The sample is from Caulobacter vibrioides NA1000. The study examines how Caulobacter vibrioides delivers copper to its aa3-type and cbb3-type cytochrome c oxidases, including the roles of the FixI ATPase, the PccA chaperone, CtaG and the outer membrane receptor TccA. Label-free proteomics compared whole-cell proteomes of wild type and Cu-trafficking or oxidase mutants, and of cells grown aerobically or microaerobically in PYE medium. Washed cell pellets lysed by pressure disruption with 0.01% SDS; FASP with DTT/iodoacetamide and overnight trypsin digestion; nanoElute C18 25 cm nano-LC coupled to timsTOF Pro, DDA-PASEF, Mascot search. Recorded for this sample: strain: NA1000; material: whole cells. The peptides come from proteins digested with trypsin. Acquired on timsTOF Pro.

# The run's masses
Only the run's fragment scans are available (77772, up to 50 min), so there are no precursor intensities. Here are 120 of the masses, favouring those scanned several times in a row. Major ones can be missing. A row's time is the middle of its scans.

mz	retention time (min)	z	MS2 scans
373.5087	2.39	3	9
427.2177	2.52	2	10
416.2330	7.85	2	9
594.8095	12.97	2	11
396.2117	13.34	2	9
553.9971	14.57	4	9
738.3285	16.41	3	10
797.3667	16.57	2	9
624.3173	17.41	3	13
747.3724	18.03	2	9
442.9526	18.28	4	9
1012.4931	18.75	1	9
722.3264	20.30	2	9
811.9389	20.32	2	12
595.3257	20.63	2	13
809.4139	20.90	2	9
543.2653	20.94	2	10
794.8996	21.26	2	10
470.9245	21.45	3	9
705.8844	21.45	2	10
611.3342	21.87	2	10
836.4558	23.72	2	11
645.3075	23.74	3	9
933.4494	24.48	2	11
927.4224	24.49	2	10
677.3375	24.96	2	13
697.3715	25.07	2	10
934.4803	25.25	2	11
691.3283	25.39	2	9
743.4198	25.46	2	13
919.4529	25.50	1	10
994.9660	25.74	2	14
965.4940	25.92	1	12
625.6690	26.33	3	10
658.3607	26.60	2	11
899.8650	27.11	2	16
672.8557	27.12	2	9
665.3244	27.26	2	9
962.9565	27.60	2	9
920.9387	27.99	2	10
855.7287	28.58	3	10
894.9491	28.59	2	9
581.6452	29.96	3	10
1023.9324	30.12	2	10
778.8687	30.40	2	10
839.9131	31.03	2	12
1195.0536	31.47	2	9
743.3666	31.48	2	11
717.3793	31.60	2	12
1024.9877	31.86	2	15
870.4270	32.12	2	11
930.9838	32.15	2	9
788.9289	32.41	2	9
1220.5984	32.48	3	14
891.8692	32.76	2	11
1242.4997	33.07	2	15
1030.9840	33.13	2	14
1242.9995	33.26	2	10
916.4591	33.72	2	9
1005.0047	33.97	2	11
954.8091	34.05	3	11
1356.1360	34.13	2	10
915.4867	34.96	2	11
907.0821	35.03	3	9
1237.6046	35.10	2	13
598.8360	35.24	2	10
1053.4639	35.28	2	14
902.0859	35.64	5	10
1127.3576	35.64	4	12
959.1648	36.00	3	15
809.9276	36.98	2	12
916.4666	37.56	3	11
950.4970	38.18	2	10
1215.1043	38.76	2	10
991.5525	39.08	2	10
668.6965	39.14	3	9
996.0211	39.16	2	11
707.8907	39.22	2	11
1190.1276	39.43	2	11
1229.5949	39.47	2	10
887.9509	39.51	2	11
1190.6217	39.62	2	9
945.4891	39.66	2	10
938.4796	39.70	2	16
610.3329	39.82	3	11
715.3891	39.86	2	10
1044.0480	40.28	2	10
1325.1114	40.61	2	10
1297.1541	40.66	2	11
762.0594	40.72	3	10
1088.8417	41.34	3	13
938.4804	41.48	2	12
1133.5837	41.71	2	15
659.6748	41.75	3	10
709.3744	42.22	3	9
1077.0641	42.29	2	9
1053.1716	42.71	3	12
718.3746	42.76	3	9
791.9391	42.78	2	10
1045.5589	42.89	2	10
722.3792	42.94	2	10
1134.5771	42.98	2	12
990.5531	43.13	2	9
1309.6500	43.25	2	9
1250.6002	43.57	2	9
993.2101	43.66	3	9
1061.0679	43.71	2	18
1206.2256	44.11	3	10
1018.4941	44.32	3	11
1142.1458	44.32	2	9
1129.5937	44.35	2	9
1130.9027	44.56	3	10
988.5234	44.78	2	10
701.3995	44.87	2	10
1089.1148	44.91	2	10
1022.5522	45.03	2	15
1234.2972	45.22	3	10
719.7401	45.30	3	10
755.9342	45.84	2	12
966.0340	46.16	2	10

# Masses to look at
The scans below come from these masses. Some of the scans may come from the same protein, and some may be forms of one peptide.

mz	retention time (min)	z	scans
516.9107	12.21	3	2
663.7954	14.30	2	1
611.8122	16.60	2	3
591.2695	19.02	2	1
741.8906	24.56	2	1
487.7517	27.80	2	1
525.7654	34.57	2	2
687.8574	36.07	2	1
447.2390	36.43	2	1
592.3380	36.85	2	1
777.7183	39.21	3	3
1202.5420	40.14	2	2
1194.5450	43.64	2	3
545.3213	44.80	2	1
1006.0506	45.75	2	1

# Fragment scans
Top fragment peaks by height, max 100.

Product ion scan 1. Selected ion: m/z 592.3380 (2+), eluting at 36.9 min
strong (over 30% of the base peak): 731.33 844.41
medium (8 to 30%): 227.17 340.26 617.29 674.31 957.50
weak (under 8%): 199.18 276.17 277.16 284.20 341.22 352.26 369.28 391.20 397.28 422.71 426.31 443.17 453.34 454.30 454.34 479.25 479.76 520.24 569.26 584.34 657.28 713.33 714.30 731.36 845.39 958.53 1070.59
Proposed sequence: LLILGGPEDTR [very strong, 99%]
From: ADP-heptose--LPS heptosyltransferase (CCNA_00390, A0A0H3C4G4)
Peak identities: a(2) (199.18), b(2) (227.17), y(2) (276.17), internal ILG (284.20), b(3) (340.26), internal ILGG (341.22), y(3) (391.20), internal LILG (397.28), y(8) 2+ (422.71), b(4) (453.34), y(9) 2+ (479.25), y(4) (520.24), y(5) (617.29), y(6)-NH3 (657.28), y(6) (674.31), y(7)-H2O (713.33), y(7)-NH3 (714.30), y(7) (731.33), y(8) (844.41), y(9) (957.50), y(10) (1070.59)

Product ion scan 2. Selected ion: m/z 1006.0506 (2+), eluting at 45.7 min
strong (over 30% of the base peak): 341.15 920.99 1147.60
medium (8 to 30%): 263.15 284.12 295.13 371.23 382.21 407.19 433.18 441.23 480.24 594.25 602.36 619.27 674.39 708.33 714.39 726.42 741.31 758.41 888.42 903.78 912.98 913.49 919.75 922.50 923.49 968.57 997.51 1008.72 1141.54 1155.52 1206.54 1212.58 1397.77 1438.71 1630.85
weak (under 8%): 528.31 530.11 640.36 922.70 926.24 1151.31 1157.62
Proposed sequence: VAPLFETIGDLENGPAVLR [strong, 90%]
From: Phosphoenolpyruvate carboxylase (ppc, Q9A871)
Peak identities: b(5) (528.31), y(7) (726.42), b(7) (758.41), y(17) 2+ (920.99), y(9) (968.57), b(14)-H2O (1438.71), y(15) (1630.85)

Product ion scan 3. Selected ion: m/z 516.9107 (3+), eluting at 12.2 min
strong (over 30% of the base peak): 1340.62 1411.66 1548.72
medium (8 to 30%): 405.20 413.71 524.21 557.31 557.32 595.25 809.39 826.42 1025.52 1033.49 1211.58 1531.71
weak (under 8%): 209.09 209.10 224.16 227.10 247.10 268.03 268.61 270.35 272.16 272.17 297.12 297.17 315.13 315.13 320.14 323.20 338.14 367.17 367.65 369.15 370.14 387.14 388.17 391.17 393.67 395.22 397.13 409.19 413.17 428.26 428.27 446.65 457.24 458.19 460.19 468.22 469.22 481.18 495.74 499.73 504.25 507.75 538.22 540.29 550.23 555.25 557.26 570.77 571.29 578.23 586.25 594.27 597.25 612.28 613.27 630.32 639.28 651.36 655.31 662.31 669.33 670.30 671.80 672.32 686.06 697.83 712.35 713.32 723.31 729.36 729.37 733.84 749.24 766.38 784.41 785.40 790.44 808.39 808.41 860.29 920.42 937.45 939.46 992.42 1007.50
Proposed sequence: HAEADAQPGDERPR [very strong, 99%]
From: Phosphoenolpyruvate carboxylase (ppc, Q9A871)
Peak identities: b(2) (209.10), y(2) (272.17), b(3)-H2O (320.14), b(3) (338.14), b(4)-H2O (391.17), y(7)-NH3 2+ (405.20), y(7) 2+ (413.71), y(3) (428.27), y(8)-NH3 2+ (469.22), y(9)-H2O 2+ (504.25), b(5) (524.21), y(4)-NH3 (540.29), internal PGDER (555.25), y(4) (557.31), y(10) 2+ (570.77), b(6) (595.25), b(12) 2+ (639.28), y(5)-NH3 (655.31), y(12)-NH3 2+ (662.31), y(13)-NH3 2+ (697.83), y(6)-NH3 (712.35), b(7) (723.31), y(6) (729.36), y(7)-H2O (808.41), y(7)-NH3 (809.39), y(7) (826.42), y(8)-NH3 (937.45), b(10) (992.42), y(9)-H2O (1007.50), y(9) (1025.52), y(11) (1211.58), y(12) (1340.62), y(13) (1411.66), precursor (1548.72)

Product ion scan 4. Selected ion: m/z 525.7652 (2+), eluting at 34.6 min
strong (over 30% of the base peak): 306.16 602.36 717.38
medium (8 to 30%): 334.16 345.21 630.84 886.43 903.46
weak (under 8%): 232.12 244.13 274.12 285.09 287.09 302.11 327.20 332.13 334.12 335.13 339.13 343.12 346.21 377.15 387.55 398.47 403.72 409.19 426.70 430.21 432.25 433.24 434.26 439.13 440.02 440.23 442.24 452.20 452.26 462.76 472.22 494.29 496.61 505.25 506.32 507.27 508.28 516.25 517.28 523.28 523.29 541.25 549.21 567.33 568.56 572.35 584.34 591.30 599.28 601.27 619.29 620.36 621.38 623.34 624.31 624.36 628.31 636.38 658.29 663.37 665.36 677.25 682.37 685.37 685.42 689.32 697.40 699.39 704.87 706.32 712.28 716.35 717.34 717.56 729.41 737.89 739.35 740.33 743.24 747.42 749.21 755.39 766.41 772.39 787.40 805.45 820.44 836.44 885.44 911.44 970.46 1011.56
Proposed sequence: no confident match

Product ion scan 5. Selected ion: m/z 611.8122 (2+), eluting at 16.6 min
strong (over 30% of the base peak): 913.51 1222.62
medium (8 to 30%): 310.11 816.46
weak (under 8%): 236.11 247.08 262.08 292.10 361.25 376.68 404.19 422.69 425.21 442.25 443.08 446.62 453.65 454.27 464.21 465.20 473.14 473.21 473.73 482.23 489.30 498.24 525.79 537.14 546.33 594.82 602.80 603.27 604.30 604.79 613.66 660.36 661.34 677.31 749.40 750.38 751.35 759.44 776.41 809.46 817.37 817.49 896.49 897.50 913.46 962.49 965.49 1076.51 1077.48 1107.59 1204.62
Proposed sequence: DGHPGVNGQTLK [very strong, 99%]
From: Phosphoenolpyruvate carboxylase (ppc, Q9A871)
Peak identities: b(3)-H2O (292.10), b(3) (310.11), y(3) (361.25), b(9)-H2O 2+ (422.69), b(10)-H2O 2+ (473.21), b(10) 2+ (482.23), y(4) (489.30), y(10) 2+ (525.79), y(5) (546.33), precursor-H2O 2+ (602.80), y(6) (660.36), b(7) (677.31), y(7) (759.44), y(8) (816.46), y(9)-NH3 (896.49), y(9) (913.51), b(11) (1076.51), y(11) (1107.59), precursor (1222.62)

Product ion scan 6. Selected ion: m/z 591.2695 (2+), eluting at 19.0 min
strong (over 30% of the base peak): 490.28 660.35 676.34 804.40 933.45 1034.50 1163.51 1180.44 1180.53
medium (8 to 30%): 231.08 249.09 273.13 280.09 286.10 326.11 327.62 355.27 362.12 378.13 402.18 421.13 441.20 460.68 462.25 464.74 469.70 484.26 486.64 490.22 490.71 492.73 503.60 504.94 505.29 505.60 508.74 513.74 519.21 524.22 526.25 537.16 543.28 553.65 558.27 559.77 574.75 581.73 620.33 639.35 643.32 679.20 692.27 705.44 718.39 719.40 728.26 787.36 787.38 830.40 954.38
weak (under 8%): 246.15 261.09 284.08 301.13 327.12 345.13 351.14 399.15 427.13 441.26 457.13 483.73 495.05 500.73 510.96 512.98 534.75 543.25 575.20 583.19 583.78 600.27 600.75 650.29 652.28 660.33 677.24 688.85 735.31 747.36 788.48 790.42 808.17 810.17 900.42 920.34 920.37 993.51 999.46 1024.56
Proposed sequence: M[Oxidation]TEQGEMIAR [very strong, 99%]
From: Phosphoenolpyruvate carboxylase (ppc, Q9A871)
Peak identities: b(2)-H2O (231.08), y(2) (246.15), b(2) (249.09), b(3) (378.13), y(4) (490.28), y(9)-H2O 2+ (508.74), y(6) (676.34), b(6) (692.27), y(7)-NH3 (787.38), y(7) (804.40), y(8) (933.45), y(9) (1034.50)

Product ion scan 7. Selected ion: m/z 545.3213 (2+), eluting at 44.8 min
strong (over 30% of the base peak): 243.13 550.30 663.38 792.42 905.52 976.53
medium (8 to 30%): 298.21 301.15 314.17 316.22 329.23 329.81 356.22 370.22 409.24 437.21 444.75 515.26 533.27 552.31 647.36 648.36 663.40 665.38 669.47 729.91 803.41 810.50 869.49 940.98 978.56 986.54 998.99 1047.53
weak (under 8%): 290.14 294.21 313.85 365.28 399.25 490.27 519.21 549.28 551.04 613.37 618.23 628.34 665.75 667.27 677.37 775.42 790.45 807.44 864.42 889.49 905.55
Proposed sequence: LALELIFDR [very strong, 99%]
From: Phosphoenolpyruvate carboxylase (ppc, Q9A871)
Peak identities: internal LE (243.13), y(2) (290.14), b(3) (298.21), internal ALE (314.17), internal LEL (356.22), b(4)-H2O (409.24), y(3) (437.21), y(4)-NH3 (533.27), y(4) (550.30), y(5) (663.38), y(6) (792.42), y(7) (905.52), y(8) (976.53)

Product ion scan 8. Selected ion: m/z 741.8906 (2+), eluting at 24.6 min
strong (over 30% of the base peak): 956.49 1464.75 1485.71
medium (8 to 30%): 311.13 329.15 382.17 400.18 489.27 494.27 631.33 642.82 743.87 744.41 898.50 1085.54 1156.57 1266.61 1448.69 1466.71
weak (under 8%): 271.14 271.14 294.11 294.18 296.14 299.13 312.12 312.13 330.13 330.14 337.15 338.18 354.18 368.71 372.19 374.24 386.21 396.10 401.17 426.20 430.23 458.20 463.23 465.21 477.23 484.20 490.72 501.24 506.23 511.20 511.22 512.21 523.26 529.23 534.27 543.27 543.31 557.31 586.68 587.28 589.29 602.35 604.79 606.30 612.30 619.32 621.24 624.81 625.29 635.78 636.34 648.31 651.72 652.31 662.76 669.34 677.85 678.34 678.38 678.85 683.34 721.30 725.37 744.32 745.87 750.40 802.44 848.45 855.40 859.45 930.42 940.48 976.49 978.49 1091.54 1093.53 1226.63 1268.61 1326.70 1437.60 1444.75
Proposed sequence: no reliable match
Several fragments fit a peptide of similar m/z: EAQAEPDLHGVYR [z=2] - b(3) (329.15), y(2) (338.18), b(4) (400.18), y(4) (494.27), b(5) (529.23), y(5) (631.33), y(8) (956.49), y(9) (1085.54), y(10) (1156.57)

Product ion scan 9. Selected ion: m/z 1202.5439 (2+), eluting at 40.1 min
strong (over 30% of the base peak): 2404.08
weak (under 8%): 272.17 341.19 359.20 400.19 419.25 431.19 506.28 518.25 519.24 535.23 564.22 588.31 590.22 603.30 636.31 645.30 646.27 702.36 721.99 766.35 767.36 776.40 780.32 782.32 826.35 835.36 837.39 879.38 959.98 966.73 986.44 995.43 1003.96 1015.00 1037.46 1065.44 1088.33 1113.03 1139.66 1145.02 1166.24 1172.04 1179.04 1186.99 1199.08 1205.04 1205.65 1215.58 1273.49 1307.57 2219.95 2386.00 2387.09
Proposed sequence: ALEGFTM[Oxidation]FALNQGEVC[Carbamidomethyl]TC[Carbamidomethyl]PSR [strong, 90%]
From: Aldehyde dehydrogenase (CCNA_03695, A0A0H3CCV8)
Peak identities: y(3)-H2O (341.19), y(3) (359.20), b(5) (518.25), y(4) (519.24), b(7) (766.35), y(6) (780.32), y(7) (879.38), y(18)-NH3 2+ (1037.46), y(9) (1065.44), y(11) (1307.57), y(19) (2219.95), precursor (2404.08)

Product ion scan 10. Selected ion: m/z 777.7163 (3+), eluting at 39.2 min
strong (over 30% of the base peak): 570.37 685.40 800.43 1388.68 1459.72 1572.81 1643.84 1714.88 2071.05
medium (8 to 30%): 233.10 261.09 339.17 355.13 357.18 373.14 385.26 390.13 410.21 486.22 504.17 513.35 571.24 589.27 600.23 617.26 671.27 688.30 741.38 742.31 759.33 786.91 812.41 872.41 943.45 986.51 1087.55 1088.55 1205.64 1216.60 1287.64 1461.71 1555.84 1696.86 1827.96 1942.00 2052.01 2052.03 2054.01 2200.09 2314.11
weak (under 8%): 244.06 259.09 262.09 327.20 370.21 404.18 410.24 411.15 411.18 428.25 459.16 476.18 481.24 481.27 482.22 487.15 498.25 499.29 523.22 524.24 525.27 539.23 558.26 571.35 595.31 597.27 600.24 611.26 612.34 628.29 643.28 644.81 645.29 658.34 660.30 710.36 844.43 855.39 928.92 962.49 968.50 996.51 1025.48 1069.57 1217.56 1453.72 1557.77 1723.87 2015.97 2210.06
Proposed sequence: MEENLAALATAETWDN[Deamidated]GKPIR [very strong, 99%]
From: Aldehyde dehydrogenase (CCNA_03695, A0A0H3CCV8)
Peak identities: a(2) (233.10), internal EE (259.09), b(2) (261.09), internal AALA (327.20), internal ENL-H2O (339.17), internal EEN-H2O (355.13), internal ENL (357.18), internal NLAA (370.21), internal EEN (373.14), y(3) (385.26), b(3) (390.13), a(4) (476.18), internal EENL (486.22), b(4)-NH3 (487.15), b(4) (504.17), y(4) (513.35), y(5) (570.37), a(5) (589.27), b(5)-NH3 (600.23), b(5) (617.26), a(6) (660.30), b(6)-NH3 (671.27), y(6) (685.40), b(6) (688.30), b(7)-NH3 (742.31), b(7) (759.33), y(14) 2+ (786.91), y(7) (800.43), a(8) (844.43), b(8)-NH3 (855.39), b(8) (872.41), b(9) (943.45), y(18)-H2O 2+ (962.49), y(8)-H2O (968.50), y(8) (986.51), y(9) (1087.55), y(10) (1216.60), y(11) (1287.64), y(12) (1388.68), y(13) (1459.72), y(14) (1572.81), y(15) (1643.84), y(16)-H2O (1696.86), y(16) (1714.88), y(17) (1827.96), y(18) (1942.00), y(19)-NH3 (2054.01), y(19) (2071.05), y(20) (2200.09)

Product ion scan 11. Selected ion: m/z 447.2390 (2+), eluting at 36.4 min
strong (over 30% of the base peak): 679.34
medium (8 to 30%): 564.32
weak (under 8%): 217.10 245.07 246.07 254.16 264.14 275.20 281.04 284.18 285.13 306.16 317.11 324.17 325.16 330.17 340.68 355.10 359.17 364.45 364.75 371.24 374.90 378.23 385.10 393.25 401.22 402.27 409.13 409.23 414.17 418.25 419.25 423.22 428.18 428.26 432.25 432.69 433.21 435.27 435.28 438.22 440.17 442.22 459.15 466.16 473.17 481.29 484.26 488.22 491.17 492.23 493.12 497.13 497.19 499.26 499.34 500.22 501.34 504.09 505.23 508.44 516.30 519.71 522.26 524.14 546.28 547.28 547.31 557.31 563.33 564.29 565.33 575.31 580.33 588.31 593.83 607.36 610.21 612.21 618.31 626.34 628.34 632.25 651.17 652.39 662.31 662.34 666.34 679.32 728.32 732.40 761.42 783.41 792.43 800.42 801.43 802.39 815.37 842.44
Proposed sequence: TLDELFR [strong, 95%]
From: Phosphoenolpyruvate carboxylase (ppc, Q9A871)
Peak identities: b(3) (330.17), y(3)-NH3 (418.25), y(3) (435.27), internal DELF (505.23), y(4) (564.32), y(5)-NH3 (662.31), y(5) (679.34), y(6) (792.43)

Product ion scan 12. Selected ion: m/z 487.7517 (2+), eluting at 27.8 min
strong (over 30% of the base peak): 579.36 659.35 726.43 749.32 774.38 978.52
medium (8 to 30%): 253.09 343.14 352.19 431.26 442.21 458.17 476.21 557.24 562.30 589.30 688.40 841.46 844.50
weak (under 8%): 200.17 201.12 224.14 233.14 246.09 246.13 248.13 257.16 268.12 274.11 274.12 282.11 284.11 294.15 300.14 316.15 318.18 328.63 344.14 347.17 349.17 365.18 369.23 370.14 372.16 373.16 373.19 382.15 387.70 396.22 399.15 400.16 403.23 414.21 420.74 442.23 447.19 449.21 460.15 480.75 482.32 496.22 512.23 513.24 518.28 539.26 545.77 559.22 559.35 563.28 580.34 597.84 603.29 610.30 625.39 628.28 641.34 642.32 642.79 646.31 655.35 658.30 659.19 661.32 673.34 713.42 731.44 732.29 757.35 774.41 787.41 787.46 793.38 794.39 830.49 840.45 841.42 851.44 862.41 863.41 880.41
Proposed sequence: SIDPMNVAK [very strong, 99%]
From: DUF3253 domain-containing protein (CCNA_03897, A0A0H3ICZ1)
Peak identities: b(2) (201.12), b(3) (316.15), internal PMN (343.14), y(7) 2+ (387.70), y(4) (431.26), internal PMNV (442.21), internal DPMN (458.17), y(5) (562.30), y(6)-NH3 (642.32), b(6) (658.30), y(6) (659.35), b(7) (757.35), y(7) (774.38)

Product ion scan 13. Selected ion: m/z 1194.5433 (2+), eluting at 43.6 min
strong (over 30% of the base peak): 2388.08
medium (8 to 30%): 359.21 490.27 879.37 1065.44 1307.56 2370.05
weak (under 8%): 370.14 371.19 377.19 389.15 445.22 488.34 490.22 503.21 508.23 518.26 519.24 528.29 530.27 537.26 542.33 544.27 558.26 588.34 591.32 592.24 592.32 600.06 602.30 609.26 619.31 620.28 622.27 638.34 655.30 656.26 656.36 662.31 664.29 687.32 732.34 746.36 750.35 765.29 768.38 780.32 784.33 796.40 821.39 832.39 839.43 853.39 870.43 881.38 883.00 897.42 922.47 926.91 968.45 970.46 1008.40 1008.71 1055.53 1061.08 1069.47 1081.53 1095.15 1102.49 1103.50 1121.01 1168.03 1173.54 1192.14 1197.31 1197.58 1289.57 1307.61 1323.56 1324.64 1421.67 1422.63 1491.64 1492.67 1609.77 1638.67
Relative to scan 9, this peptide measures about 16.00 Da lighter. The peaks in common include that scan's b(5), y(3), y(4), y(6), y(7), y(9) and y(11). Moved by the same mass: scan 9's b(7) to 750.35.
Proposed sequence: ALEGFTMFALNQGEVC[Carbamidomethyl]TC[Carbamidomethyl]PSR [very strong, 99%]
From: Aldehyde dehydrogenase (CCNA_03695, A0A0H3CCV8)
Peak identities: y(3) (359.21), b(4) (371.19), internal EVC[Carbamidomethyl] (389.15), a(5) (490.27), b(5) (518.26), y(4) (519.24), b(6) (619.31), y(5) (620.28), b(7)-H2O (732.34), b(7) (750.35), y(6) (780.32), y(7) (879.37), b(8) (897.42), y(16)-H2O 2+ (926.91), b(9) (968.45), y(9) (1065.44), b(10) (1081.53), y(19) 2+ (1102.49), y(11) (1307.56), y(13) (1491.64), b(14)-NH3 (1492.67), precursor (2388.08)

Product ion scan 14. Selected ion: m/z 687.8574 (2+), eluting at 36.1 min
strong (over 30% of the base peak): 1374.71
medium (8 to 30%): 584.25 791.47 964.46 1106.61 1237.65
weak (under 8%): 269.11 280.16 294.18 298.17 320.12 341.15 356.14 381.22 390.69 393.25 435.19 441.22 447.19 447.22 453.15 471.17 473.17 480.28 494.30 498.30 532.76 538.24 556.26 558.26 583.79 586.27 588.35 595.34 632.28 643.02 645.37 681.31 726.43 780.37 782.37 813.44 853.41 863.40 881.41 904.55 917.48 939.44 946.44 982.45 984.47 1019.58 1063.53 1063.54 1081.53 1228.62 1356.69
Proposed sequence: HMSDLPVTTVFK [very strong, 99%]
From: ADP-heptose--LPS heptosyltransferase (CCNA_00390, A0A0H3C4G4)
Peak identities: b(2) (269.11), y(2) (294.18), b(6) 2+ (341.15), b(3) (356.14), b(7) 2+ (390.69), y(3) (393.25), b(8) 2+ (441.22), b(4)-H2O (453.15), b(4) (471.17), y(4) (494.30), a(5) (556.26), b(5) (584.25), y(5) (595.34), b(6) (681.31), b(7) (780.37), y(7) (791.47), b(8)-H2O (863.40), b(8) (881.41), y(8) (904.55), b(9)-H2O (964.46), b(9) (982.45), y(9) (1019.58), b(10)-H2O (1063.53), b(10) (1081.53), y(10) (1106.61), b(11) (1228.62), y(11) (1237.65), precursor (1374.71)

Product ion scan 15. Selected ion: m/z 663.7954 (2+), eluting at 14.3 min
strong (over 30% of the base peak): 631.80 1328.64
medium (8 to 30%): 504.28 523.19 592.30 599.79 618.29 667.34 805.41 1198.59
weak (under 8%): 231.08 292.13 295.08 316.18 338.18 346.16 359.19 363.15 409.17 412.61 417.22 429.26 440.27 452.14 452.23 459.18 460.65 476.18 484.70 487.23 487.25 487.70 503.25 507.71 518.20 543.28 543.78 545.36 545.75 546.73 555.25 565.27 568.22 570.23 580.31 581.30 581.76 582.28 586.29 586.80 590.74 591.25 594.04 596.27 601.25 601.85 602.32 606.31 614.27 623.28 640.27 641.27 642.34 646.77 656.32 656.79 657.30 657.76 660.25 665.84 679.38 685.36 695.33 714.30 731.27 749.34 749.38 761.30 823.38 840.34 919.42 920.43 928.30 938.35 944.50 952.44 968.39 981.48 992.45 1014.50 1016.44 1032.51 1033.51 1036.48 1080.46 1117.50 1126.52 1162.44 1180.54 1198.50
Proposed sequence: M[Oxidation]M[Oxidation]LDHYQQTK [strong, 90%]
From: Aldehyde dehydrogenase (CCNA_03695, A0A0H3CCV8)
Peak identities: b(2)-CH4SO (231.08), b(2) (295.08), y(3)-NH3 (359.19), b(7) 2+ (476.18), y(4)-NH3 (487.25), y(4) (504.28), b(4) (523.19), y(9)-NH3 2+ (581.76), b(9) 2+ (590.74), b(9) 2+ M+1 (591.25), precursor-CH4SO 2+ (631.80), b(5) (660.25), y(5) (667.34), y(7) (919.42), y(8)-H2O (1014.50), y(8) (1032.51), y(8) M+1 (1033.51)

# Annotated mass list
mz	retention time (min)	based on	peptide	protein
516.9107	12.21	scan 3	HAEADAQPGDERPR	ppc
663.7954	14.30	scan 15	M[Oxidation]M[Oxidation]LDHYQQTK	Aldehyde dehydrogenase (A0A0H3CCV8)
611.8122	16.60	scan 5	DGHPGVNGQTLK	ppc
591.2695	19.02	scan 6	M[Oxidation]TEQGEMIAR	ppc
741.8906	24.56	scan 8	not assigned	-
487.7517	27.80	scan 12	SIDPMNVAK	DUF3253 domain-containing protein (A0A0H3ICZ1)
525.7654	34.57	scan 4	not assigned	-
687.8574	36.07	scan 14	HMSDLPVTTVFK	ADP-heptose--LPS heptosyltransferase (A0A0H3C4G4)
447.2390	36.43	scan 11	TLDELFR	ppc
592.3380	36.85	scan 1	LLILGGPEDTR	ADP-heptose--LPS heptosyltransferase (A0A0H3C4G4)
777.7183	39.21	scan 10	MEENLAALATAETWDN[Deamidated]GKPIR	Aldehyde dehydrogenase (A0A0H3CCV8)
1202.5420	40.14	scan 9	ALEGFTM[Oxidation]FALNQGEVC[Carbamidomethyl]TC[Carbamidomethyl]PSR	Aldehyde dehydrogenase (A0A0H3CCV8)
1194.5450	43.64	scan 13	ALEGFTMFALNQGEVC[Carbamidomethyl]TC[Carbamidomethyl]PSR	Aldehyde dehydrogenase (A0A0H3CCV8)
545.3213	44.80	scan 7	LALELIFDR	ppc
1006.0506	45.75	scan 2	VAPLFETIGDLENGPAVLR	ppc

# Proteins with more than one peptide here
- Scans 1 and 14: 2 peptides of ADP-heptose--LPS heptosyltransferase (CCNA_00390, A0A0H3C4G4). These scans cover residues 198-208 and 306-317 of its 404 residues.
- Scans 2, 3, 5, 6, 7 and 11: 6 peptides of Phosphoenolpyruvate carboxylase (ppc, Q9A871). These scans cover residues 103-116, 261-272, 331-339, 423-429, 531-549 and 642-651 of its 909 residues.
- Scans 9, 10, 13 and 15: 3 peptides of Aldehyde dehydrogenase (CCNA_03695, A0A0H3CCV8). These scans cover residues 91-111, 286-306 and 483-492 of its 506 residues.